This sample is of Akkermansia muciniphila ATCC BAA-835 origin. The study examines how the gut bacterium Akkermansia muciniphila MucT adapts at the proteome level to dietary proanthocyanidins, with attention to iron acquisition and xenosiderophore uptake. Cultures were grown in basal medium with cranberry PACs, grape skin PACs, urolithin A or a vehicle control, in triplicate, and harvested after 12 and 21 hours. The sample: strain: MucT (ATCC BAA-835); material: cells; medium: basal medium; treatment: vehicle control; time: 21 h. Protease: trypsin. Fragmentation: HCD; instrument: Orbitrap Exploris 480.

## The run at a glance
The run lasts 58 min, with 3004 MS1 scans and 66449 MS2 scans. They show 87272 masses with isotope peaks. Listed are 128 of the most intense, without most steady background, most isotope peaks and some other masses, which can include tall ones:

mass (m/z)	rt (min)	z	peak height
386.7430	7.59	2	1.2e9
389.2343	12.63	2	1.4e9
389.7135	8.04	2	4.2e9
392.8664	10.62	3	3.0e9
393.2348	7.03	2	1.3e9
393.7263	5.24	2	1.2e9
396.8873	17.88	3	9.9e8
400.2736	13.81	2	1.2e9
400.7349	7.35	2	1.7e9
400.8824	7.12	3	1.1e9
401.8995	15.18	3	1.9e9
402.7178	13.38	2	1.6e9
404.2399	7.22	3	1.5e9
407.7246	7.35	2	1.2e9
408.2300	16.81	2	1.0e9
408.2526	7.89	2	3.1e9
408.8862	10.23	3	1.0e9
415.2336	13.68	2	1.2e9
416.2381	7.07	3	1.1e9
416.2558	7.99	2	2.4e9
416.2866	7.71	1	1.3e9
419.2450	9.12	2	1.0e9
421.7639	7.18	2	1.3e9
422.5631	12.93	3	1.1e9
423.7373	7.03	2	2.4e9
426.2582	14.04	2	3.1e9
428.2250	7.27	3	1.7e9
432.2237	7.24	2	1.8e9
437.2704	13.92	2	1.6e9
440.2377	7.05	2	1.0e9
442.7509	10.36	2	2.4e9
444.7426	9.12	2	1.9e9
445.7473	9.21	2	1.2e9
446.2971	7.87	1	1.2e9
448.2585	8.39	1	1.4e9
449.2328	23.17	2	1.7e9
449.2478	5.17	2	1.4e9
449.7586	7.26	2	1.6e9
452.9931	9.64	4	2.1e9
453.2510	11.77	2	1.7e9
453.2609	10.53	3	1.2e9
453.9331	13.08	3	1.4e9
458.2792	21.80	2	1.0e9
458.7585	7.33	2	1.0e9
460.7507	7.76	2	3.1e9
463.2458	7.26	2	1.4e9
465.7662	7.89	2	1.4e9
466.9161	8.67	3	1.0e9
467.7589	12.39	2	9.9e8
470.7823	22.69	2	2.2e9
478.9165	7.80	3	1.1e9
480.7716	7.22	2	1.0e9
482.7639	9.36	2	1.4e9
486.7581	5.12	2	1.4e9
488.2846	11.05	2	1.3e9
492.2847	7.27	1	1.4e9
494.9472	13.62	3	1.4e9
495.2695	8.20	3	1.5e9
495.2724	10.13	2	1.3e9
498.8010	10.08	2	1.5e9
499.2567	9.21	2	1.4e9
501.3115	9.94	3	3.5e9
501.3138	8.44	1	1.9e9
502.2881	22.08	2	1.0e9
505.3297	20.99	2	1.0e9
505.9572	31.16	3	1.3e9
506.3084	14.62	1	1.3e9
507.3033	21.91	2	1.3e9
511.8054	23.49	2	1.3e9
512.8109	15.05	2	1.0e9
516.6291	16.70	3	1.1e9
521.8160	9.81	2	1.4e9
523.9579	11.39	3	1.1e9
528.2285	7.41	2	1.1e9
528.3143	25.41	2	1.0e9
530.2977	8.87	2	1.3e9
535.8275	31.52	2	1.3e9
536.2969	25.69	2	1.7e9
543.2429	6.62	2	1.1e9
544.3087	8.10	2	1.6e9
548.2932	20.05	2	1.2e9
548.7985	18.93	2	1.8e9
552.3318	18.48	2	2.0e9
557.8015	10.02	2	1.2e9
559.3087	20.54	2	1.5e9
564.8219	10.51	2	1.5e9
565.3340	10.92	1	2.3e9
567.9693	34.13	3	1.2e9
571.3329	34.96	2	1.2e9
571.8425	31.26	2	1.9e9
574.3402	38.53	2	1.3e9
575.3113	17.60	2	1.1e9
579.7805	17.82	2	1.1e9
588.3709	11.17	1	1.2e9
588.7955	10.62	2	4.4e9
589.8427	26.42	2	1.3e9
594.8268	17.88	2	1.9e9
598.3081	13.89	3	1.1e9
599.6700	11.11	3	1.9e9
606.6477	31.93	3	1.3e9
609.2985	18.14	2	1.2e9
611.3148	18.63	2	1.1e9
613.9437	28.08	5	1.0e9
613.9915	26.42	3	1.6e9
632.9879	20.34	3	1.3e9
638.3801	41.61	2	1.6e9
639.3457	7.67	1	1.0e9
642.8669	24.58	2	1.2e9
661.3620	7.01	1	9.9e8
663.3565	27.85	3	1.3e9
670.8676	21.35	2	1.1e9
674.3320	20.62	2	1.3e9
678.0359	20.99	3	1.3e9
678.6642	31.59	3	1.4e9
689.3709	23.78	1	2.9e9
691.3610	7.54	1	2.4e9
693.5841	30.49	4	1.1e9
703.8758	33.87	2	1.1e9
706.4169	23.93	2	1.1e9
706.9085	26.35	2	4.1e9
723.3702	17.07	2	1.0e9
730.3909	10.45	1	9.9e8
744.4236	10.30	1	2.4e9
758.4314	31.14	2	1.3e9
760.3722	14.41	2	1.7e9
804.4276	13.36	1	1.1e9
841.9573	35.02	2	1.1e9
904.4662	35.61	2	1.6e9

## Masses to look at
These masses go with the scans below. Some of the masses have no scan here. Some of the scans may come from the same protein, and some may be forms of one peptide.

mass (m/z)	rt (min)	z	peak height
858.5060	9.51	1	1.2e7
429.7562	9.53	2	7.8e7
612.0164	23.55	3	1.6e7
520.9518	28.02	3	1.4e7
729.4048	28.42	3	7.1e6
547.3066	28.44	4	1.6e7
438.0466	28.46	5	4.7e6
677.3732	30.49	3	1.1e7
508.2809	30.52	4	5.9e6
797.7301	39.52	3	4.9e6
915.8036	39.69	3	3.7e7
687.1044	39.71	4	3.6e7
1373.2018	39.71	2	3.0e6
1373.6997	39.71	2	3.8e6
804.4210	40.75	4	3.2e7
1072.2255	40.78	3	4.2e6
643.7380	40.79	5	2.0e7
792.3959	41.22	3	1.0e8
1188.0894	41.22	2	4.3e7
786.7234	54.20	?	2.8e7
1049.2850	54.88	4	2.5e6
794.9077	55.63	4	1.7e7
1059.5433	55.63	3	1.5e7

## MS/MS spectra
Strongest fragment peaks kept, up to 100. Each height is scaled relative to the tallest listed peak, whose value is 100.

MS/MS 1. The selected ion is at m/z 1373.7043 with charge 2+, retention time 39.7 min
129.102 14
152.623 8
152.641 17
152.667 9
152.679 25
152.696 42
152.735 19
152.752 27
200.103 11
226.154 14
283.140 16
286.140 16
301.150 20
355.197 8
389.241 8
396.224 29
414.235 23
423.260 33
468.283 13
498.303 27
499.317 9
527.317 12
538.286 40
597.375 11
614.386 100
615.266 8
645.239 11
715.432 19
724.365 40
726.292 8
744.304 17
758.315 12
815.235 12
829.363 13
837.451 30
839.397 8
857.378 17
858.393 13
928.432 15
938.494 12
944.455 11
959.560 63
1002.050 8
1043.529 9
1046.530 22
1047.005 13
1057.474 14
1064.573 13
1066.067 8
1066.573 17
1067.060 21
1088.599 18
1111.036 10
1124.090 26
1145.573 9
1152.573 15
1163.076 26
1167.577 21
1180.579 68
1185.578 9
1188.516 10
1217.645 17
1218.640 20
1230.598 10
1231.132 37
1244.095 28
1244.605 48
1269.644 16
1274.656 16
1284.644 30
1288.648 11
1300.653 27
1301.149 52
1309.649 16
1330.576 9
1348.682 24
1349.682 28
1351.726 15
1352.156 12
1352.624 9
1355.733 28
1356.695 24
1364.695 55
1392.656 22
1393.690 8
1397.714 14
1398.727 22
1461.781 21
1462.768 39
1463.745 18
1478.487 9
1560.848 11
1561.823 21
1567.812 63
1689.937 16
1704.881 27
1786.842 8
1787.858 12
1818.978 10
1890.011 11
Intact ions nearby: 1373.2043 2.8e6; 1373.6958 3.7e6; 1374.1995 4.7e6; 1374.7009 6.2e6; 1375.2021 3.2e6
Proposed sequence: VADVDDELAEKVLMEEPFTPKELK at M+1
Assignment confidence: high, 99%
Source protein: Elongation factor G (fusA, B2UMU2)
Assigned peaks: y1-18 = 129.102 | b3 = 286.140 | int PKE = 355.197 | y3 = 389.241 | int PKEL = 468.283 | y4-18 = 499.317 | y5 = 614.386 | b6 = 615.266 | y6 = 715.432 | b7-18 = 726.292 | b7 = 744.304 | b8 = 857.378 | b9 = 928.432 | y8 = 959.560 | b10 = 1057.474 | y18(2+) = 1066.067 | y18(2+) isotope = 1066.573 | y9 = 1088.599 | b11 = 1185.578 | y10 = 1217.645 | y10 isotope = 1218.640 | b12 = 1284.644 | y11 = 1348.682 | y11 isotope = 1349.682 | prec-17(2+) = 1364.695 | b13 = 1397.714 | b13 isotope = 1398.727 | y12 = 1461.781 | y13 = 1560.848 | b16 = 1786.842 | b16 isotope = 1787.858

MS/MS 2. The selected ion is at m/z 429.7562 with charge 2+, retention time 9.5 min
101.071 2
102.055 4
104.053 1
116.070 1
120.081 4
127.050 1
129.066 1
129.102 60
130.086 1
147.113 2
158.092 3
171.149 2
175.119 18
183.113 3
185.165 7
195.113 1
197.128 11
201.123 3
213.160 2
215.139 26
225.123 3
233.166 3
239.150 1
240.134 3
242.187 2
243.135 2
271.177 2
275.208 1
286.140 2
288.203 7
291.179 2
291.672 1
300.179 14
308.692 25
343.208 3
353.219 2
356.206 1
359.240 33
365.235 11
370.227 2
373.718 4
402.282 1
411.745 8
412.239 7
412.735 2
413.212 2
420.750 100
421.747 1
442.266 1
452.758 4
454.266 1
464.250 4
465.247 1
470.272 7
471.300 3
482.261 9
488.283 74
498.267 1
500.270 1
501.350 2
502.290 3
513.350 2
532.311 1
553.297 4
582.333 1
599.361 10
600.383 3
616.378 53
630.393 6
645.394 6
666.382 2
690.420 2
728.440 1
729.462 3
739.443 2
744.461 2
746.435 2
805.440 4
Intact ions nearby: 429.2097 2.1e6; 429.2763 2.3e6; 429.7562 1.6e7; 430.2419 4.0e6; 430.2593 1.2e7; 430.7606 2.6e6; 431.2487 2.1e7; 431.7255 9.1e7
Proposed sequence: ELKEAIR
Assignment confidence: high, 99%
Source protein: Elongation factor G (fusA, B2UMU2)
Assigned peaks: a1 = 102.055 | y1-17 = 158.092 | y1 = 175.119 | a2 = 215.139 | b2-18 = 225.123 | int LK = 242.187 | b2 = 243.135 | y2-17 = 271.177 | y2 = 288.203 | y5-17(2+) = 300.179 | y5(2+) = 308.692 | b3-18 = 353.219 | y3 = 359.240 | y6(2+) = 365.235 | prec-18(2+) = 420.750 | int LKEA = 442.266 | y4-18 = 470.272 | b4-18 = 482.261 | y4 = 488.283 | b4 = 500.270 | b5-18 = 553.297 | y5 = 616.378 | b6-18 = 666.382 | y6 = 729.462

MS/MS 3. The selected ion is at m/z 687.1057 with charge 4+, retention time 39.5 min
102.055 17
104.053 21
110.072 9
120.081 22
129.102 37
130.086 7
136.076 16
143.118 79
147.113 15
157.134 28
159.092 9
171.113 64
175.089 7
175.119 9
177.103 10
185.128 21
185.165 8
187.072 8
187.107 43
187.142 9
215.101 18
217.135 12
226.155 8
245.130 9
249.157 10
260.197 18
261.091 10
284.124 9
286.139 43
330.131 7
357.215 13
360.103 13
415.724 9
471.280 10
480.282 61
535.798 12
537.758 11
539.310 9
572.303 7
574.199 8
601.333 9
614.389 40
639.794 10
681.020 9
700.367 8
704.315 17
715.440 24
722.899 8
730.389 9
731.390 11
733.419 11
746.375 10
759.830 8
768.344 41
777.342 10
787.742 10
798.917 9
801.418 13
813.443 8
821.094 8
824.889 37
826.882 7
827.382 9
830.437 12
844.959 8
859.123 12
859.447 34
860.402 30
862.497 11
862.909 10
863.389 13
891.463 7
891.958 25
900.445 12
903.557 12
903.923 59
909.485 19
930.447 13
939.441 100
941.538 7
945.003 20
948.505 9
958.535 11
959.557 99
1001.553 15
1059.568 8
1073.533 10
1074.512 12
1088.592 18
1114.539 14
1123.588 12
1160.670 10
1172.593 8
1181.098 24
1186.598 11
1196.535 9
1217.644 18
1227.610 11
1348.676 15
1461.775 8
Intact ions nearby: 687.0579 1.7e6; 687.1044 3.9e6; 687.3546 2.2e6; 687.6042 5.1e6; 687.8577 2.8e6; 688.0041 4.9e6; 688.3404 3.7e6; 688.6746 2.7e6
Proposed sequence: VADVDDELAEKVLMEEPFTPKELK
Assignment confidence: high, 99%
Source protein: Elongation factor G (fusA, B2UMU2)
Assigned peaks: imm E = 102.055 | imm M = 104.053 | imm F = 120.081 | y1-18 = 129.102 | y1-17 = 130.086 | a2 = 143.118 | y1 = 147.113 | int LA-28 = 157.134 | b2 = 171.113 | int LA = 185.128 | int AD = 187.072 | int DV-28 = 187.107 | int DV = 215.101 | int LM-28 = 217.135 | int PK = 226.155 | int LM = 245.130 | y2 = 260.197 | int ME = 261.091 | b3 = 286.139 | int DVD = 330.131 | int EKV = 357.215 | int DDE = 360.103 | y8-18(2+) = 471.280 | y8(2+) = 480.282 | y9-18(2+) = 535.798 | y5 = 614.389 | int PFTPKE = 700.367 | y6 = 715.440 | y12(2+) = 731.390 | y20(3+) = 787.742 | y14(2+) = 844.959 | y7 = 862.497 | y15(2+) = 909.485 | y8-18 = 941.538 | y16(2+) = 945.003 | y8 = 959.557 | y17(2+) = 1001.553 | y9 = 1088.592 | y19(2+) = 1123.588 | y20-17(2+) = 1172.593 | y20(2+) = 1181.098 | y10 = 1217.644 | y11 = 1348.676 | y12 = 1461.775

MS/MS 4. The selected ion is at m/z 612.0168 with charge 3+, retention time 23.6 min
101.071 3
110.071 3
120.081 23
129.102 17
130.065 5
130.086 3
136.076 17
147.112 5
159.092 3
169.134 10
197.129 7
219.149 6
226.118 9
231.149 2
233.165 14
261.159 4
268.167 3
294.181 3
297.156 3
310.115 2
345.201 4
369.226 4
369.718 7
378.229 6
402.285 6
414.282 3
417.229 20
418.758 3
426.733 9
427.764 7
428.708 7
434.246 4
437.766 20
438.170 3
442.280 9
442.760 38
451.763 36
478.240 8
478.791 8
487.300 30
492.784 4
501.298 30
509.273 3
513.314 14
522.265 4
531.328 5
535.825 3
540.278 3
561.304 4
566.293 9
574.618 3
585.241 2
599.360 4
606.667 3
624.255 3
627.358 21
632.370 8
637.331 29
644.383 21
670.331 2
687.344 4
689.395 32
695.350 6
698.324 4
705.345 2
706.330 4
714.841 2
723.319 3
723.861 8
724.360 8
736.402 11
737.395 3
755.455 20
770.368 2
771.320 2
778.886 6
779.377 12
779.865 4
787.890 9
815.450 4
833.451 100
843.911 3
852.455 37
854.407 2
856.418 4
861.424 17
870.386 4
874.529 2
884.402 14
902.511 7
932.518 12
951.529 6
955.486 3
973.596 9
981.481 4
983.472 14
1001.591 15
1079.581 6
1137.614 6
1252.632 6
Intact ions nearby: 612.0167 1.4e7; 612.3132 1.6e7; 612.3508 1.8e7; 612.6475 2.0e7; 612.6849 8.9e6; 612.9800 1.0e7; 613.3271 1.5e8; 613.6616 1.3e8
Proposed sequence: RATIANKFVPVAGGSAFK
Assignment confidence: high, 99%
Source protein: Elongation factor G (fusA, B2UMU2)
Assigned peaks: imm F = 120.081 | y1-18 = 129.102 | y1-17 = 130.086 | y1 = 147.112 | int VP-28 = 169.134 | int VP = 197.129 | int PVA = 268.167 | y2 = 294.181 | b7-18(2+) = 369.226 | b7-17(2+) = 369.718 | b7(2+) = 378.229 | a4 = 414.282 | y9(2+) = 417.229 | b4 = 442.280 | b8-18(2+) = 442.760 | b8(2+) = 451.763 | b9-17(2+) = 492.784 | b9(2+) = 501.298 | y5 = 509.273 | b5 = 513.314 | y6 = 566.293 | b11(2+) = 599.360 | b6 = 627.358 | y7 = 637.331 | y8 = 736.402 | b7 = 755.455 | y9-18 = 815.450 | y9 = 833.451 | a8 = 874.529 | b8 = 902.511 | y10 = 932.518 | a9 = 973.596 | b9 = 1001.591 | y11 = 1079.581
Likely interfering peptide: IFQGHDWVYGTEVRK (3+), giving b2 = 261.159 | y3 = 402.285 | y4 = 531.328 | y5 = 632.370 | y6 = 689.395 | b6 = 698.324 | y7 = 852.455 | b7 = 884.402 | y8 = 951.529 | b8 = 983.472 | y10 = 1252.632

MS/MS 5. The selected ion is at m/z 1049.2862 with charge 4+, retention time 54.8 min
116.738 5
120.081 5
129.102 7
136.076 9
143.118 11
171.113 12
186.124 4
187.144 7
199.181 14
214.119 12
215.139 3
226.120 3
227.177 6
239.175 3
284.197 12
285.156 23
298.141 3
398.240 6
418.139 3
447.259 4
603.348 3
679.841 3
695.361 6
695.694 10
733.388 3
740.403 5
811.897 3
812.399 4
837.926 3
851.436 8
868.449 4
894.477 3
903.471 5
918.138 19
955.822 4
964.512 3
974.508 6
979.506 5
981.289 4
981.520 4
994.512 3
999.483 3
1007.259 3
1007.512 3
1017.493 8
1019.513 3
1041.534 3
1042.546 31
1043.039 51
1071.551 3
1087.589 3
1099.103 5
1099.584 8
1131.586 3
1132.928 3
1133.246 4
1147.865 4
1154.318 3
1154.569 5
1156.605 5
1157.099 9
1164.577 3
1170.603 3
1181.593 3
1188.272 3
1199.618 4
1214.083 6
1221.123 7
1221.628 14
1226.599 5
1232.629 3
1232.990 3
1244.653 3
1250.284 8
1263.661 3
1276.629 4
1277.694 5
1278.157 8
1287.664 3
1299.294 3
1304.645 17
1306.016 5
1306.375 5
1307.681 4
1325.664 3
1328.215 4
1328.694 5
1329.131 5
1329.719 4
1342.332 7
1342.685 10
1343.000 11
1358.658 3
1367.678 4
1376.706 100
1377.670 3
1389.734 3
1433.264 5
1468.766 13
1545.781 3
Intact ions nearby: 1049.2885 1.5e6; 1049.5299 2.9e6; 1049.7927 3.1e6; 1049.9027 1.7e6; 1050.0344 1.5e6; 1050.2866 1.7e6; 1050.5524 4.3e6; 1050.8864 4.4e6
Proposed sequence: AVIYADNDRLGSTYTIEDIPAELKEEAELAYHELVSR
Assignment confidence: fairly high, 90%
Source protein: Elongation factor G (fusA, B2UMU2)
Assigned peaks: imm Y = 136.076 | a2 = 143.118 | b2 = 171.113 | b3 = 284.197 | int PAE = 298.141 | b4 = 447.259 | y5 = 603.348 | b13-18(2+) = 679.841 | y18(3+) = 695.361 | y18(3+) isotope = 695.694 | y6 = 740.403 | b15-18(2+) = 811.897 | b15-17(2+) = 812.399 | b16-18(2+) = 868.449 | y7 = 903.471 | y8 = 974.508 | b18(2+) = 999.483 | y18(2+) = 1042.546 | y18(2+) isotope = 1043.039 | y9 = 1087.589 | b10 = 1131.586 | y20(2+) = 1156.605 | y20(2+) isotope = 1157.099 | b11-18 = 1170.603 | y10-17 = 1199.618 | y21(2+) = 1221.123 | y21(2+) isotope = 1221.628 | y11 = 1287.664 | b13-18 = 1358.658 | b13 = 1376.706 | y13 = 1545.781

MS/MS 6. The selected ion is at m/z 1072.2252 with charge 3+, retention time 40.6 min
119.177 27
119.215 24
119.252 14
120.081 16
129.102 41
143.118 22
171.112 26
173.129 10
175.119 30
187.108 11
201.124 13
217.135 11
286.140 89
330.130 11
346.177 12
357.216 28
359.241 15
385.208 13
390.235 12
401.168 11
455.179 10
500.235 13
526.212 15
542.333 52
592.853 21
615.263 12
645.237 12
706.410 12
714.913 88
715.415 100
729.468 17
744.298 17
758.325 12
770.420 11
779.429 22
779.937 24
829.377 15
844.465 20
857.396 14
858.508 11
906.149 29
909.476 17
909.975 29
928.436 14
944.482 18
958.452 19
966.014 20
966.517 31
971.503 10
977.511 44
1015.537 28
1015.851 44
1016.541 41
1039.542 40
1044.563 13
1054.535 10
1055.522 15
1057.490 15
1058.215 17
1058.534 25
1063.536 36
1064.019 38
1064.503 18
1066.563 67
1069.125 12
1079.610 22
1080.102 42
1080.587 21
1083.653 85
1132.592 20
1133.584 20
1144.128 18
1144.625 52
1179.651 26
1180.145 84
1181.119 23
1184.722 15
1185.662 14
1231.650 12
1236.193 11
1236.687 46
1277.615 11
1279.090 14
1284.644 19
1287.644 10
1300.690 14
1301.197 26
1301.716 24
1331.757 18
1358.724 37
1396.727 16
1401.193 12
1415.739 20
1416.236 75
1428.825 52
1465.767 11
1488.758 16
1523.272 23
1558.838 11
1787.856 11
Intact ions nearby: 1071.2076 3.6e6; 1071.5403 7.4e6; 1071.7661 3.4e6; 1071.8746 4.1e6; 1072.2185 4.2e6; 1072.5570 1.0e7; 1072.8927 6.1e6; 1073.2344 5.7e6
Relative to scan 3, this peptide measures about 469.26 Da heavier. Shared peaks include that scan's b2 and b3. Shifted by that mass: scan 3's y2 to 729.468 (y6 here), y5 to 1083.653 (y9 here), y6 to 1184.722 (y10 here), y7 to 1331.757 (y11 here), y8 to 1428.825 (y12 here).
Proposed sequence: VADVDDELAEKVLMEEPFTPKELKEAIR
Assignment confidence: high, 99%
Source protein: Elongation factor G (fusA, B2UMU2)
Assigned peaks: imm F = 120.081 | a2 = 143.118 | b2 = 171.112 | y1 = 175.119 | b3 = 286.140 | int DVD = 330.130 | int PFT = 346.177 | a4 = 357.216 | y3 = 359.241 | b4 = 385.208 | int ADVD = 401.168 | b5 = 500.235 | y9(2+) = 542.333 | y10(2+) = 592.853 | b6 = 615.263 | y12-17(2+) = 706.410 | y12(2+) = 714.913 | y12(2+) isotope = 715.415 | y6 = 729.468 | b7 = 744.298 | y13-18(2+) = 770.420 | y13(2+) = 779.429 | y13(2+) isotope = 779.937 | b8 = 857.396 | y7 = 858.508 | y15(2+) = 909.476 | y15(2+) isotope = 909.975 | b9 = 928.436 | y16(2+) = 966.014 | y16(2+) isotope = 966.517 | y17(2+) = 1015.537 | b10 = 1057.490 | prec-17(3+) = 1066.563 | y18(2+) = 1079.610 | y9 = 1083.653 | y19(2+) = 1144.128 | y20(2+) = 1179.651 | y10 = 1184.722 | y21(2+) = 1236.193 | b12 = 1284.644 | y22(2+) = 1300.690 | y22(2+) isotope = 1301.197 | y11 = 1331.757 | y24(2+) = 1415.739 | y12 = 1428.825

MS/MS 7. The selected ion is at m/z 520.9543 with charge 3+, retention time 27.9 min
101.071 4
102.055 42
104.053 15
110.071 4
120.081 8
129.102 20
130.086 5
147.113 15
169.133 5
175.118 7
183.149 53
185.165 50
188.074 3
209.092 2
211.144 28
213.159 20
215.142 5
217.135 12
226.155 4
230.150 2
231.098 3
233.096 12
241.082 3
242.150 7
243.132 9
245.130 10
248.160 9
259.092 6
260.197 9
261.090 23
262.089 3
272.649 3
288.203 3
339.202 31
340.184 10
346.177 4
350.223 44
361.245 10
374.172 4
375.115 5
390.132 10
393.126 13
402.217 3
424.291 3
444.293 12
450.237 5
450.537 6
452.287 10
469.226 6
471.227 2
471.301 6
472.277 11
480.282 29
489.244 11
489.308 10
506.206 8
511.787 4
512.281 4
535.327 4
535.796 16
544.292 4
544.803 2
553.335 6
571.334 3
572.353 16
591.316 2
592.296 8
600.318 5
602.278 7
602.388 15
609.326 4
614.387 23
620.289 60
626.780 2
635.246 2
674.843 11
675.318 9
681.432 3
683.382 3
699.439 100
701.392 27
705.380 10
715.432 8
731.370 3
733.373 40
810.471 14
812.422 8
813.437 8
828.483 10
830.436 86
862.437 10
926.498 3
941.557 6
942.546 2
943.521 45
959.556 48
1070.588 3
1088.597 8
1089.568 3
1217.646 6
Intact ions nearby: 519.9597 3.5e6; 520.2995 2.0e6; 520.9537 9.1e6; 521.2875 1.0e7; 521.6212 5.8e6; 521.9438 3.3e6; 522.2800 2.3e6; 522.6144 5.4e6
Compared with scan 3, the neutral mass is about 1184.55 Da lighter. Shared peaks include that scan's y1, y2, y5, y6, y8, y8(2+), y9 and y10.
Proposed sequence: VLMEEPFTPKELK
Assignment confidence: fairly high, 90%
Source protein: Elongation factor G (fusA, B2UMU2)
Assigned peaks: imm E = 102.055 | imm M = 104.053 | imm F = 120.081 | y1-18 = 129.102 | y1-17 = 130.086 | y1 = 147.113 | a2 = 185.165 | b2 = 213.159 | y2 = 260.197 | int PFT = 346.177 | int LME = 374.172 | int MEE = 390.132 | y8(2+) = 480.282 | y9-18(2+) = 535.796 | y9(2+) = 544.803 | y10-18(2+) = 600.318 | y10(2+) = 609.326 | y5 = 614.387 | y11(2+) = 674.843 | y6 = 715.432 | y8 = 959.556 | y9-18 = 1070.588 | y9 = 1088.597 | y10 = 1217.646

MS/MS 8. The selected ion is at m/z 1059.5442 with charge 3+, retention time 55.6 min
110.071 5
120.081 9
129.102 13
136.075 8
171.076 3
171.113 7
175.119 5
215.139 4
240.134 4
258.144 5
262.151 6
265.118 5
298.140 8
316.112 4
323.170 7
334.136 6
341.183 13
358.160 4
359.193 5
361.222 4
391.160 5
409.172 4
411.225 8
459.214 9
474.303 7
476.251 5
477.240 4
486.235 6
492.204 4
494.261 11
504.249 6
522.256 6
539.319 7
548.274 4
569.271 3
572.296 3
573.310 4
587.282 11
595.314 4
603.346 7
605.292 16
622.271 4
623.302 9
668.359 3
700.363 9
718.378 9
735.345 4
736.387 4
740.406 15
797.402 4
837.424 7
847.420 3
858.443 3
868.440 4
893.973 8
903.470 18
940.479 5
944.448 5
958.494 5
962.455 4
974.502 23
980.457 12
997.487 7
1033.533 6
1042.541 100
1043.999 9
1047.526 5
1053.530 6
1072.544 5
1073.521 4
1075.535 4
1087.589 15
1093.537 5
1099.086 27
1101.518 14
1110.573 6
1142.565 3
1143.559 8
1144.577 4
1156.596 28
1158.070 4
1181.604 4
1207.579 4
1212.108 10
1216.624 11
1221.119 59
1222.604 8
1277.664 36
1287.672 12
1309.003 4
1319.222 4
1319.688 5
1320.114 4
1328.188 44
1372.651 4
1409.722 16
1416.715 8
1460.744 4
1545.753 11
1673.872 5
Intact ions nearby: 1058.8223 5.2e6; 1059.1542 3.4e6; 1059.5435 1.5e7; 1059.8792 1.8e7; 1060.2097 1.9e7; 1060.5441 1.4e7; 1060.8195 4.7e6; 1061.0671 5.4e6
Relative to scan 5, the neutral mass is about 1017.50 Da lighter. The peaks in common include that scan's y7, y8, y9, y11, y13, y18(2+), y20(2+) and y21(2+). Shifted by that mass: scan 5's b13 to 359.193 (b4 here).
Proposed sequence: LGSTYTIEDIPAELKEEAELAYHELVSR
Assignment confidence: high, 99%
Source protein: Elongation factor G (fusA, B2UMU2)
Assigned peaks: imm H = 110.071 | imm Y = 136.075 | b2 = 171.113 | y1 = 175.119 | int TI = 215.139 | b3-18 = 240.134 | b3 = 258.144 | y2 = 262.151 | int TY = 265.118 | int PAE = 298.140 | b4-18 = 341.183 | int IED = 358.160 | b4 = 359.193 | y3 = 361.222 | int GSTY = 409.172 | int IPAE = 411.225 | y4 = 474.303 | a5 = 494.261 | b5-18 = 504.249 | b5 = 522.256 | int PAELK = 539.319 | y5 = 603.346 | b6-18 = 605.292 | b6 = 623.302 | int PAELKE = 668.359 | b7-18 = 718.378 | b7 = 736.387 | y6 = 740.406 | y14(2+) = 837.424 | b8-18 = 847.420 | y15(2+) = 893.973 | y7 = 903.470 | y16(2+) = 958.494 | b9-18 = 962.455 | y8 = 974.502 | b9 = 980.457 | y18-18(2+) = 1033.533 | y18(2+) = 1042.541 | prec-18(3+) = 1053.530 | b10-18 = 1075.535 | y9 = 1087.589 | b10 = 1093.537 | y19(2+) = 1099.086 | y20(2+) = 1156.596 | y21-18(2+) = 1212.108 | y10 = 1216.624 | y21(2+) = 1221.119 | y22(2+) = 1277.664 | y11 = 1287.672 | y23(2+) = 1328.188 | b13-18 = 1372.651 | y24(2+) = 1409.722 | y12 = 1416.715 | y13 = 1545.753 | y14 = 1673.872

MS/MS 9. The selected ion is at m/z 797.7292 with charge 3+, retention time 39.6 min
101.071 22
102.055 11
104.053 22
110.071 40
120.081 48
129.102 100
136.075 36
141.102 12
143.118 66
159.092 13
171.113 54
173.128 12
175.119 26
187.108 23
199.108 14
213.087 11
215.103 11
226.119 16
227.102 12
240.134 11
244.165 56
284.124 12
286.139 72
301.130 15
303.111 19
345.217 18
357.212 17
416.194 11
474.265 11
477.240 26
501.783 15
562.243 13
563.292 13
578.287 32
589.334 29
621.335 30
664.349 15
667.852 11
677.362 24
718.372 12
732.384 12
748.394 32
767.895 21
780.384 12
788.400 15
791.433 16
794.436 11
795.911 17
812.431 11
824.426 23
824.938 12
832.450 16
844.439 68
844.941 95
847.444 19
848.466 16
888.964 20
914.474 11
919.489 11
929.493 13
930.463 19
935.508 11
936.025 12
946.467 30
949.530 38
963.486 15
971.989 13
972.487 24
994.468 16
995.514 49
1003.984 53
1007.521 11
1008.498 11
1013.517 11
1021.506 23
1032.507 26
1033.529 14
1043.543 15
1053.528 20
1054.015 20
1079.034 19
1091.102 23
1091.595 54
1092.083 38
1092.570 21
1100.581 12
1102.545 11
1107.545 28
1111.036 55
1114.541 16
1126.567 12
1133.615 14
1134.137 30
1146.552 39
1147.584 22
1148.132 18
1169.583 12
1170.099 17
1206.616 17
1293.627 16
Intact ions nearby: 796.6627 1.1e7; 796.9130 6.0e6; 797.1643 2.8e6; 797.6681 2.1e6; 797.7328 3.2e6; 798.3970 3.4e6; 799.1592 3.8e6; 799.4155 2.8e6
Against scan 3, the neutral mass is about 354.23 Da lighter. Recurring here: that scan's b2 and b3. Moved by the same mass, divided by the ion's charge: that scan's y11 to 994.468 (y8 here), y12 to 1107.545 (y9 here), y14(2+) to 667.852 (y11(2+) here), y15(2+) to 732.384 (y12(2+) here), y16(2+) to 767.895 (y13(2+) here).
Proposed sequence: VADVDDELAEKVLM(+15.99)EEPFTPK
Assignment confidence: high, 99%
Source protein: Elongation factor G (fusA, B2UMU2)
Assigned peaks: imm E = 102.055 | imm M = 104.053 | imm F = 120.081 | y1-18 = 129.102 | a2 = 143.118 | b2 = 171.113 | y2 = 244.165 | b3 = 286.139 | y3 = 345.217 | int EKV = 357.212 | y4-18 = 474.265 | y5 = 589.334 | y11(2+) = 667.852 | y6 = 718.372 | y12(2+) = 732.384 | y13(2+) = 767.895 | y14(2+) = 824.426 | y15(2+) = 888.964 | y16-64(2+) = 914.474 | y8-64 = 930.463 | y16(2+) = 946.467 | y17-64(2+) = 971.989 | y17-64(2+) isotope = 972.487 | y8 = 994.468 | y17(2+) = 1003.984 | y9-64 = 1043.543 | y18(2+) = 1053.528 | y19-64(2+) = 1079.034 | y9 = 1107.545 | y19(2+) = 1111.036 | b20-17(2+) = 1114.541 | y20(2+) = 1146.552 | y10 = 1206.616
Likely interfering peptide: NGMLVAQDFFRKNGLEFAPQAVAVTGTGSR (4+), giving y1 = 175.119 | b3 = 303.111 | b4 = 416.194 | y5 = 477.240 | y6 = 578.287 | y7 = 677.362 | y8 = 748.394

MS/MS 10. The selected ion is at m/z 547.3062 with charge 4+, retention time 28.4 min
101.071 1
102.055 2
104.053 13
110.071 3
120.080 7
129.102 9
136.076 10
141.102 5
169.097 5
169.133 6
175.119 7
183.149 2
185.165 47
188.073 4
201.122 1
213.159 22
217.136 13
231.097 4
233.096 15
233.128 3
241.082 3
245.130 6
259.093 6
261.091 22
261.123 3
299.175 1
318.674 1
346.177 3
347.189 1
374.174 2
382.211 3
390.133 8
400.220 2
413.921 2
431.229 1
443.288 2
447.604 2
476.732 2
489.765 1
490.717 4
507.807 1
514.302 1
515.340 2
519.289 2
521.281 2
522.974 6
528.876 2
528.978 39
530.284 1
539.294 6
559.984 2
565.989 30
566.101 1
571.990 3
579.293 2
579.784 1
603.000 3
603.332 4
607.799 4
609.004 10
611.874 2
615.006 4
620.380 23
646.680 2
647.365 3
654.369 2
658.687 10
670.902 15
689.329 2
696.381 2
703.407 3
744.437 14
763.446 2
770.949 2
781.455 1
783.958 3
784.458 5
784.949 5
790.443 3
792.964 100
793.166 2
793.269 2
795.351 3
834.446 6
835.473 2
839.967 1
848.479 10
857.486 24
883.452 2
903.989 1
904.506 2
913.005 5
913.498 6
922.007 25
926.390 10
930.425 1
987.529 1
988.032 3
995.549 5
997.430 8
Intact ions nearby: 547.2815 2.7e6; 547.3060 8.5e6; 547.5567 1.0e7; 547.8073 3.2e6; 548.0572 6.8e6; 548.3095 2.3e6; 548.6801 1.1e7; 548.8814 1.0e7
Compared with scan 7, this peptide measures about 625.35 Da heavier. Recurring here: that scan's b2. Shifted by that mass, divided by the ion's charge: scan 7's y8(2+) to 792.964 (y13(2+) here), y9(2+) to 857.486 (y14(2+) here), y10(2+) to 922.007 (y15(2+) here), y11(2+) to 987.529 (y16(2+) here).
Proposed sequence: VLMEEPFTPKELKEAIRR
Assignment confidence: high, 99%
Source protein: Elongation factor G (fusA, B2UMU2)
Assigned peaks: imm E = 102.055 | imm M = 104.053 | imm F = 120.080 | y1 = 175.119 | a2 = 185.165 | b2 = 213.159 | int LM-28 = 217.136 | int EE-28 = 231.097 | int ME-28 = 233.096 | int EE-18 = 241.082 | int LM = 245.130 | int EE = 259.093 | int ME = 261.091 | int PFT = 346.177 | int LME = 374.174 | int MEE = 390.133 | y10(3+) = 413.921 | y7(2+) = 443.288 | y11(3+) = 447.604 | y8(2+) = 507.807 | y4 = 515.340 | y13(3+) = 528.978 | y14(3+) = 571.990 | y15(3+) = 615.006 | y10(2+) = 620.380 | y16(3+) = 658.687 | y11(2+) = 670.902 | y17(3+) = 696.381 | y12(2+) = 744.437 | y13-18(2+) = 783.958 | y13-18(2+) isotope = 784.458 | y13(2+) = 792.964 | y14-18(2+) = 848.479 | y14(2+) = 857.486 | y15-18(2+) = 913.005 | y15-17(2+) = 913.498 | y15(2+) = 922.007 | y16(2+) = 987.529 | y16(2+) isotope = 988.032

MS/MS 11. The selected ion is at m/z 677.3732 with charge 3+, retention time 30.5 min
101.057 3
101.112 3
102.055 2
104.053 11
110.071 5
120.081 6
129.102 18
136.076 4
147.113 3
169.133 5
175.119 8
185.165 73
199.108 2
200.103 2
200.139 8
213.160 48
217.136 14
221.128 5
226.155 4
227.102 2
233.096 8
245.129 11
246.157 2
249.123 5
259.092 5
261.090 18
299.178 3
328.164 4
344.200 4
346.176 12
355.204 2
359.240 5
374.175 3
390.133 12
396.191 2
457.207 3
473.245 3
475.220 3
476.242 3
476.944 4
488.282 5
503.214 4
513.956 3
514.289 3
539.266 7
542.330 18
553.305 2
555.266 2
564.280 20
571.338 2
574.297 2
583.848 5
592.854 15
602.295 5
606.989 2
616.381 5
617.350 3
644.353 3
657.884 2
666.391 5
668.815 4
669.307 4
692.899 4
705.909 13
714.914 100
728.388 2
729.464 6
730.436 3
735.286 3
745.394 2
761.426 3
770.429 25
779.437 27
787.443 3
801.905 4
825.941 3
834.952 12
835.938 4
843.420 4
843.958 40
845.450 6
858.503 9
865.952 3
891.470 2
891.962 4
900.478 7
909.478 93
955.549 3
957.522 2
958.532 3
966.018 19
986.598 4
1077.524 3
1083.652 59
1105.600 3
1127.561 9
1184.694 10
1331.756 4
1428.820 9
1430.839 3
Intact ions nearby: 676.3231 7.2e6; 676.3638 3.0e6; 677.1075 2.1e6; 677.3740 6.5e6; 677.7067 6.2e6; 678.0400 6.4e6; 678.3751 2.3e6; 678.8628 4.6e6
Relative to scan 10, this peptide measures about 156.10 Da lighter. Recurring here: scan 10's b2 and y1. Shifted by that mass, divided by the ion's charge: that scan's y4 to 359.240 (y3 here), y10(2+) to 542.330 (y9(2+) here), y11(2+) to 592.854 (y10(2+) here), y12(2+) to 666.391 (y11(2+) here), y13(2+) to 714.914 (y12(2+) here).
Proposed sequence: VLMEEPFTPKELKEAIR
Assignment confidence: high, 99%
Source protein: Elongation factor G (fusA, B2UMU2)
Assigned peaks: imm E = 102.055 | imm M = 104.053 | imm F = 120.081 | y1 = 175.119 | a2 = 185.165 | int TP = 199.108 | b2 = 213.160 | int LM-28 = 217.136 | int FT-28 = 221.128 | int PK = 226.155 | int EP = 227.102 | int ME-28 = 233.096 | int LM = 245.129 | int FT = 249.123 | int EE = 259.092 | int ME = 261.090 | int PFT-18 = 328.164 | b3 = 344.200 | int PFT = 346.176 | y3 = 359.240 | int LME = 374.175 | int MEE = 390.133 | b4 = 473.245 | int EPFT = 475.220 | y4 = 488.282 | int LMEE = 503.214 | y9(2+) = 542.330 | y10-18(2+) = 583.848 | y10(2+) = 592.854 | y5 = 616.381 | y16(3+) = 644.353 | y11(2+) = 666.391 | y12-18(2+) = 705.909 | y12(2+) = 714.914 | y6 = 729.464 | y13-18(2+) = 770.429 | y13(2+) = 779.437 | y14-18(2+) = 834.952 | y14(2+) = 843.958 | y7 = 858.503 | y15-18(2+) = 900.478 | y15(2+) = 909.478 | y16(2+) = 966.018 | y8 = 986.598 | y9 = 1083.652 | y10 = 1184.694 | y11 = 1331.756 | y12 = 1428.820

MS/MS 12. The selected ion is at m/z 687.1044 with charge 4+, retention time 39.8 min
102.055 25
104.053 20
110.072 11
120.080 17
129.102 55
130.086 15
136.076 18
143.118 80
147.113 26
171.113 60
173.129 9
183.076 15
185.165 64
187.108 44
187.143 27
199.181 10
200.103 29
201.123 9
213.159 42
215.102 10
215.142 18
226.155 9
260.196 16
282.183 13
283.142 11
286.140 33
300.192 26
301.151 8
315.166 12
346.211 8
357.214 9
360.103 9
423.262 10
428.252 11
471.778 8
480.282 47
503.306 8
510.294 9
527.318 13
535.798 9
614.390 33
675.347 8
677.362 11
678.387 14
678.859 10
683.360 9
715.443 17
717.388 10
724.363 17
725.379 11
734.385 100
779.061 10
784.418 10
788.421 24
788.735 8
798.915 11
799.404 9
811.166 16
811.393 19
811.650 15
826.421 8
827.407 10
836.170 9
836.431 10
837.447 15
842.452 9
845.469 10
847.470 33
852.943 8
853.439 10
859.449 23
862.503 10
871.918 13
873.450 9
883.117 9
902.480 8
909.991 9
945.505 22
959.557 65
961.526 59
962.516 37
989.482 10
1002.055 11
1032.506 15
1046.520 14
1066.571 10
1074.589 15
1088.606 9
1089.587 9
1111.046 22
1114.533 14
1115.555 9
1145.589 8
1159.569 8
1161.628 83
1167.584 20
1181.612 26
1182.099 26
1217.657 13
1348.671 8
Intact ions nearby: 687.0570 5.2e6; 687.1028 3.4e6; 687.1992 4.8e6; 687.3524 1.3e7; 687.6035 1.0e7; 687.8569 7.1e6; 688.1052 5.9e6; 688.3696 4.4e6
The same precursor as scan 3 and at about the same time. The peaks in common include scan 3's y5, y6, y7, y8, y8(2+), y9, y10 and y11.
Proposed sequence: VADVDDELAEKVLMEEPFTPKELK
Assignment confidence: fairly high, 90%
Source protein: Elongation factor G (fusA, B2UMU2)
Assigned peaks: imm E = 102.055 | imm M = 104.053 | imm F = 120.080 | y1-18 = 129.102 | y1-17 = 130.086 | a2 = 143.118 | y1 = 147.113 | b2 = 171.113 | y2 = 260.196 | b3 = 286.140 | int EKV = 357.214 | int DDE = 360.103 | int AEKV = 428.252 | y8(2+) = 480.282 | y9-18(2+) = 535.798 | y5 = 614.390 | y6 = 715.443 | y7-17 = 845.469 | y7 = 862.503 | y8 = 959.557 | y9 = 1088.606 | y10 = 1217.657 | y11 = 1348.671
Likely interfering peptide: IVSLNIGSMLAGAK (2+), giving b2 = 213.159 | b3 = 300.192 | y4 = 346.211 | b5 = 527.318 | y7 = 677.362 | y8 = 734.385 | y9 = 847.470 | y12 = 1161.628

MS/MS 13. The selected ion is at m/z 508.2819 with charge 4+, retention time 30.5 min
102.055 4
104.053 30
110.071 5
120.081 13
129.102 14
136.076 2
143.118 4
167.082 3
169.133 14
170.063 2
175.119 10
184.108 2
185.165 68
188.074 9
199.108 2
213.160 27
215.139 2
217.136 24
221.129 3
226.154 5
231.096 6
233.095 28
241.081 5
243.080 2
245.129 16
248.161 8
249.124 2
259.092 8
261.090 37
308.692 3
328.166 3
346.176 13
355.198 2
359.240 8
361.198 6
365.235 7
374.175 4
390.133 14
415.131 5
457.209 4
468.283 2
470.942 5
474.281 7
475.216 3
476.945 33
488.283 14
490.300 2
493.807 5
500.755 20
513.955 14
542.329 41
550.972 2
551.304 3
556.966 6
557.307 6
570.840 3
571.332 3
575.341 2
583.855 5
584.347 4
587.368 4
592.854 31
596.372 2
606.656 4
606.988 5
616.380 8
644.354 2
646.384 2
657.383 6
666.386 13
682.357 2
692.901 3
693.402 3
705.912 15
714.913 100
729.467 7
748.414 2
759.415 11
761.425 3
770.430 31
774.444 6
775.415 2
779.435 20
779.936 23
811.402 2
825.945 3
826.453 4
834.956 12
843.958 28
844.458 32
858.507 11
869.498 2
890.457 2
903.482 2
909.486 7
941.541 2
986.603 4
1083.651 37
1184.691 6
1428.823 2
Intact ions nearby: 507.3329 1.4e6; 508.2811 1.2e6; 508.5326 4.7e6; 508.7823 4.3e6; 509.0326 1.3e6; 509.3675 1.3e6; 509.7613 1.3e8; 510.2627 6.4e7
Same neutral mass as scan 11, at another charge and at about the same time. Shared peaks include that scan's y10(2+), y11(2+), y12, y12(2+), y13(2+), y14(2+), y15(2+) and y16(3+).
Proposed sequence: VLMEEPFTPKELKEAIR
Assignment confidence: high, 99%
Source protein: Elongation factor G (fusA, B2UMU2)
Assigned peaks: imm E = 102.055 | imm M = 104.053 | imm F = 120.081 | y1 = 175.119 | a2 = 185.165 | int TP = 199.108 | b2 = 213.160 | int LM-28 = 217.136 | int FT-28 = 221.129 | int PK = 226.154 | int EE-28 = 231.096 | int ME-28 = 233.095 | int EE-18 = 241.081 | int ME-18 = 243.080 | int LM = 245.129 | int FT = 249.124 | int EE = 259.092 | int ME = 261.090 | y5(2+) = 308.692 | int PFT-18 = 328.166 | int PFT = 346.176 | int PKE = 355.198 | y3 = 359.240 | y6(2+) = 365.235 | int LME = 374.175 | int MEE = 390.133 | int PKEL = 468.283 | int EPFT = 475.216 | y12(3+) = 476.945 | y4 = 488.283 | y8(2+) = 493.807 | y9(2+) = 542.329 | y10-18(2+) = 583.855 | y10-17(2+) = 584.347 | y10(2+) = 592.854 | y15(3+) = 606.656 | y15(3+) isotope = 606.988 | y5 = 616.380 | y16(3+) = 644.354 | y11-18(2+) = 657.383 | y11(2+) = 666.386 | y12-18(2+) = 705.912 | y12(2+) = 714.913 | y6 = 729.467 | y13-18(2+) = 770.430 | y13(2+) = 779.435 | y13(2+) isotope = 779.936 | y14-18(2+) = 834.956 | y14(2+) = 843.958 | y14(2+) isotope = 844.458 | y7 = 858.507 | y15(2+) = 909.486 | y8 = 986.603 | y9 = 1083.651 | y10 = 1184.691 | y12 = 1428.823

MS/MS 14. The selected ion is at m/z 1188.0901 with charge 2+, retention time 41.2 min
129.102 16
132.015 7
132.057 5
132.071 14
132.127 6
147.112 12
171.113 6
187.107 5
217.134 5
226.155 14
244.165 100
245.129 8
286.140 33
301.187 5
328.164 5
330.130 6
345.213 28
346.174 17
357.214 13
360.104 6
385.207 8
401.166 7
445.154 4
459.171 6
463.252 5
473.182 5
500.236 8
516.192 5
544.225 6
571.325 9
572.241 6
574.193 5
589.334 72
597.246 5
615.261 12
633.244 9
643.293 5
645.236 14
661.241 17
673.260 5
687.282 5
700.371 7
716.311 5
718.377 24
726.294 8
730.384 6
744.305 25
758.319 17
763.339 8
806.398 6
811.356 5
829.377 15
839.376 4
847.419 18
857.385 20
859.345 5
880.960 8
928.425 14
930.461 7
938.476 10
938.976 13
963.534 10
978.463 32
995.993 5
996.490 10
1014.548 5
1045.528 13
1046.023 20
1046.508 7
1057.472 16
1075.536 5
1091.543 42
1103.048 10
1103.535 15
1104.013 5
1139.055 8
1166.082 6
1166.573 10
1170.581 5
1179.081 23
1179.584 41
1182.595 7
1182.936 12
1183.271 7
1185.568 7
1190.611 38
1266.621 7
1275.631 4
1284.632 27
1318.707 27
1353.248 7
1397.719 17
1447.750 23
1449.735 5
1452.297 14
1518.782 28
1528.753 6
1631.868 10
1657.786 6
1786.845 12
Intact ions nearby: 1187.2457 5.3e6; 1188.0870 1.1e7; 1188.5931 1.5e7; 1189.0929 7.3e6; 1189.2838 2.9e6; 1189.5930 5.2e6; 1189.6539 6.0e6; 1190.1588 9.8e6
Compared with scan 9, the neutral mass is about 16.00 Da lighter. The peaks in common include that scan's b2, b3, y2, y3, y5 and y6. Shifted by that mass, divided by the ion's charge: scan 9's y8 to 978.463, y9 to 1091.543, y10 to 1190.611, y15(2+) to 880.960, y16(2+) to 938.476.
Proposed sequence: VADVDDELAEKVLMEEPFTPK
Assignment confidence: high, 99%
Source protein: Elongation factor G (fusA, B2UMU2)
Assigned peaks: y1-18 = 129.102 | y1 = 147.112 | b2 = 171.113 | int PF-28 = 217.134 | y2-18 = 226.155 | y2 = 244.165 | int PF = 245.129 | b3 = 286.140 | int PFT-18 = 328.164 | int DVD = 330.130 | y3 = 345.213 | int PFT = 346.174 | a4 = 357.214 | int DDE = 360.104 | b4 = 385.207 | int ADVD = 401.166 | int DVDD = 445.154 | int VDDE = 459.171 | b5 = 500.236 | y5-18 = 571.325 | y5 = 589.334 | b6-18 = 597.246 | b6 = 615.261 | y6-18 = 700.371 | a7 = 716.311 | y6 = 718.377 | b7-18 = 726.294 | b7 = 744.305 | b8-18 = 839.376 | y7 = 847.419 | b8 = 857.385 | y15(2+) = 880.960 | b9 = 928.425 | y16(2+) = 938.476 | y16(2+) isotope = 938.976 | y8 = 978.463 | y17(2+) = 995.993 | y17(2+) isotope = 996.490 | y18(2+) = 1045.528 | y18(2+) isotope = 1046.023 | b10 = 1057.472 | y9 = 1091.543 | prec-18(2+) = 1179.081 | prec-17(2+) = 1179.584 | b11 = 1185.568 | y10 = 1190.611 | b12-18 = 1266.621 | b12 = 1284.632 | y11 = 1318.707 | b13 = 1397.719 | y12 = 1447.750 | y13 = 1518.782 | b14 = 1528.753 | y14 = 1631.868 | b15 = 1657.786 | b16 = 1786.845

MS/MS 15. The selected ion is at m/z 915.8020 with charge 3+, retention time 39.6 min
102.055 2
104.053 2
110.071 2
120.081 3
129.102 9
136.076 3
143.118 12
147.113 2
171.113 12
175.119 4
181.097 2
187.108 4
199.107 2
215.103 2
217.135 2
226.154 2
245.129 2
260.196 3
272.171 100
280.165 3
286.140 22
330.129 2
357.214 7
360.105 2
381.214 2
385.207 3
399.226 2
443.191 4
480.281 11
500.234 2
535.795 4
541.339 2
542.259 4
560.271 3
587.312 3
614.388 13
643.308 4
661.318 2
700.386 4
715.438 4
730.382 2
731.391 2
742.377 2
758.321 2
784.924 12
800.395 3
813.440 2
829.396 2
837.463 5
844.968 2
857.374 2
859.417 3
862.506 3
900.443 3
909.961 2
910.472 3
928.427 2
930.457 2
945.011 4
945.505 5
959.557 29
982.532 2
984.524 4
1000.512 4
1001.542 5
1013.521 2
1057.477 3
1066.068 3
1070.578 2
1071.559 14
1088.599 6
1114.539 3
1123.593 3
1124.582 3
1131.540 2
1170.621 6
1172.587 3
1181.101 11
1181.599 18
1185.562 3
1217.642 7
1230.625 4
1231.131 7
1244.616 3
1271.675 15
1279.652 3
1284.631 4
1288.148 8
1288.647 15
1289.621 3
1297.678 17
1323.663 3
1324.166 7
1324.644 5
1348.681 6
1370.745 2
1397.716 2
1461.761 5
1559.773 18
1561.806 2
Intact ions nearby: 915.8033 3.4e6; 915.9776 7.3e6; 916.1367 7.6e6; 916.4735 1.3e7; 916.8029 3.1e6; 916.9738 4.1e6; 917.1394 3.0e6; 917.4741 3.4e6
The same neutral mass as scan 12, at another charge and at about the same time. The peaks in common include scan 12's y5, y6, y7, y8, y8(2+), y9, y10 and y11.
Proposed sequence: VADVDDELAEKVLMEEPFTPKELK
Assignment confidence: high, 99%
Source protein: Elongation factor G (fusA, B2UMU2)
Assigned peaks: imm E = 102.055 | imm M = 104.053 | imm F = 120.081 | y1-18 = 129.102 | a2 = 143.118 | y1 = 147.113 | b2 = 171.113 | y2 = 260.196 | b3 = 286.140 | int DVD = 330.129 | a4 = 357.214 | int DDE = 360.105 | b4 = 385.207 | y8(2+) = 480.281 | b5 = 500.234 | y9-18(2+) = 535.795 | y5 = 614.388 | y6 = 715.438 | y12(2+) = 731.391 | b15(2+) = 829.396 | y14(2+) = 844.968 | y7 = 862.506 | b9 = 928.427 | y16(2+) = 945.011 | y16(2+) isotope = 945.505 | y8 = 959.557 | y17(2+) = 1001.542 | b10 = 1057.477 | y18(2+) = 1066.068 | y9-18 = 1070.578 | y9-17 = 1071.559 | y9 = 1088.599 | y19(2+) = 1123.593 | y20-17(2+) = 1172.587 | y20(2+) = 1181.101 | y20(2+) isotope = 1181.599 | b11 = 1185.562 | y10 = 1217.642 | y21(2+) = 1230.625 | y21(2+) isotope = 1231.131 | b12 = 1284.631 | y22(2+) = 1288.148 | y22(2+) isotope = 1288.647 | y23(2+) = 1323.663 | y23(2+) isotope = 1324.166 | y11 = 1348.681 | b13 = 1397.716 | y12 = 1461.761
Likely interfering peptide: FDPTVTVSFHLTVDPR (2+), giving y1 = 175.119 | y2 = 272.171 | b5 = 560.271 | y5 = 587.312 | b6 = 661.318 | y7 = 837.463 | y8 = 984.524 | b10 = 1131.540 | y10 = 1170.621 | y11 = 1271.675 | y12 = 1370.745 | b14 = 1559.773

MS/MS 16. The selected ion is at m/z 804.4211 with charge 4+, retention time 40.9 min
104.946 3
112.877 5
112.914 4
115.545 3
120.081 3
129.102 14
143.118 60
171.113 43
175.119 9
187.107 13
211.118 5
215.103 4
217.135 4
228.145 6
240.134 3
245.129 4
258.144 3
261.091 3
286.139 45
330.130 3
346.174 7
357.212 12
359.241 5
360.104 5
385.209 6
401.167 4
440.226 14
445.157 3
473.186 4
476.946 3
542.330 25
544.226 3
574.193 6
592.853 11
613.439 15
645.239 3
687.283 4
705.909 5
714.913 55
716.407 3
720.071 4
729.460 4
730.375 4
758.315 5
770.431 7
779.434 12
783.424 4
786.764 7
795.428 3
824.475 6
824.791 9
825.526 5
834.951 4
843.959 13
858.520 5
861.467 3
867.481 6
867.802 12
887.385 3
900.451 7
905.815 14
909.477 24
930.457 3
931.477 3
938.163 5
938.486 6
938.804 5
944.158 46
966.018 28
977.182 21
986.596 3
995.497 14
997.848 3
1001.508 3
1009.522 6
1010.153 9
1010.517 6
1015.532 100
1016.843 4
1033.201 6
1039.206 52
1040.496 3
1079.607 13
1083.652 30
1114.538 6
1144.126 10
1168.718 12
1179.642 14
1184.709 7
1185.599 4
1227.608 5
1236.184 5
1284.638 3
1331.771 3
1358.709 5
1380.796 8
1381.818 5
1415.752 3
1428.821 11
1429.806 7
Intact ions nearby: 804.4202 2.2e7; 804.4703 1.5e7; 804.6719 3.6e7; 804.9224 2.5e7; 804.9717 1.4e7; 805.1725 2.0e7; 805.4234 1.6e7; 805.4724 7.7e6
Same neutral mass as scan 6, in a different charge state and at about the same time. Shared peaks include scan 6's y12(2+), y13(2+), y15(2+), y16(2+), y18(2+), y19(2+), y20(2+) and y21(2+).
Proposed sequence: VADVDDELAEKVLMEEPFTPKELKEAIR
Assignment confidence: high, 99%
Source protein: Elongation factor G (fusA, B2UMU2)
Assigned peaks: imm F = 120.081 | a2 = 143.118 | b2 = 171.113 | y1 = 175.119 | int DV-28 = 187.107 | int DV = 215.103 | int PF-28 = 217.135 | int PF = 245.129 | a3 = 258.144 | int ME = 261.091 | b3 = 286.139 | int DVD = 330.130 | int PFT = 346.174 | a4 = 357.212 | y3 = 359.241 | int DDE = 360.104 | b4 = 385.209 | int ADVD = 401.167 | int DVDD = 445.157 | int DDEL = 473.186 | y12(3+) = 476.946 | y9(2+) = 542.330 | y10(2+) = 592.853 | y12-18(2+) = 705.909 | y12(2+) = 714.913 | y18(3+) = 720.071 | y6 = 729.460 | y13-18(2+) = 770.431 | y13(2+) = 779.434 | y20(3+) = 786.764 | y14-18(2+) = 834.951 | y14(2+) = 843.959 | y22(3+) = 867.481 | y23(3+) = 905.815 | y15(2+) = 909.477 | y24(3+) = 944.158 | y16(2+) = 966.018 | y25(3+) = 977.182 | y8 = 986.596 | y26(3+) = 1015.532 | y27(3+) = 1039.206 | y18(2+) = 1079.607 | y9 = 1083.652 | y19(2+) = 1144.126 | y20(2+) = 1179.642 | y10 = 1184.709 | y21(2+) = 1236.184 | b12 = 1284.638 | y11 = 1331.771 | y12 = 1428.821
Likely interfering peptide: ARPDMIVPDLLVLR (2+), giving b2 = 228.145 | b4 = 440.226 | y5 = 613.439 | b7 = 783.424 | y7 = 825.526 | b9 = 995.497 | y10 = 1168.718 | y12 = 1380.796

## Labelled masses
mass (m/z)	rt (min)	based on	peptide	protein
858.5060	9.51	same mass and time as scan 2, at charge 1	ELKEAIR	fusA
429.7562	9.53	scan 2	ELKEAIR	fusA
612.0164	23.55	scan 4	RATIANKFVPVAGGSAFK	fusA
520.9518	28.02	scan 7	VLMEEPFTPKELK	fusA
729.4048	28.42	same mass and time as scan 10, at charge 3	VLMEEPFTPKELKEAIRR	fusA
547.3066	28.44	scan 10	VLMEEPFTPKELKEAIRR	fusA
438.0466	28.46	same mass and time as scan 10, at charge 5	VLMEEPFTPKELKEAIRR	fusA
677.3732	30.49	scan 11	VLMEEPFTPKELKEAIR	fusA
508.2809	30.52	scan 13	VLMEEPFTPKELKEAIR	fusA
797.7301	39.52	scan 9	VADVDDELAEKVLM(+15.99)EEPFTPK	fusA
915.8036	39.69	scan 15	VADVDDELAEKVLMEEPFTPKELK	fusA
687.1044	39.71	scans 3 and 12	VADVDDELAEKVLMEEPFTPKELK	fusA
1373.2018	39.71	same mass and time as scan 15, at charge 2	VADVDDELAEKVLMEEPFTPKELK	fusA
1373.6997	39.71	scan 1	VADVDDELAEKVLMEEPFTPKELK at M+1	fusA
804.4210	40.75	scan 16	VADVDDELAEKVLMEEPFTPKELKEAIR	fusA
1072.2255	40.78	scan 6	VADVDDELAEKVLMEEPFTPKELKEAIR	fusA
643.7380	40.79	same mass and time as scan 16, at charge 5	VADVDDELAEKVLMEEPFTPKELKEAIR	fusA
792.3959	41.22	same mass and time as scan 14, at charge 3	VADVDDELAEKVLMEEPFTPK	fusA
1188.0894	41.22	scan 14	VADVDDELAEKVLMEEPFTPK	fusA
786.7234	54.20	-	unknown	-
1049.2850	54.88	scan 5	AVIYADNDRLGSTYTIEDIPAELKEEAELAYHELVSR	fusA
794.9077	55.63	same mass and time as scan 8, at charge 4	LGSTYTIEDIPAELKEEAELAYHELVSR	fusA
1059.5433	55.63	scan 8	LGSTYTIEDIPAELKEEAELAYHELVSR	fusA

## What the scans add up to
- Scans 1, 2, 3, 4, 5, 6, 7, 8, 9, 10, 11, 12, 13, 14, 15 and 16: 10 peptides of Elongation factor G (fusA, B2UMU2). These scans cover residues 204-286 of its 715 residues.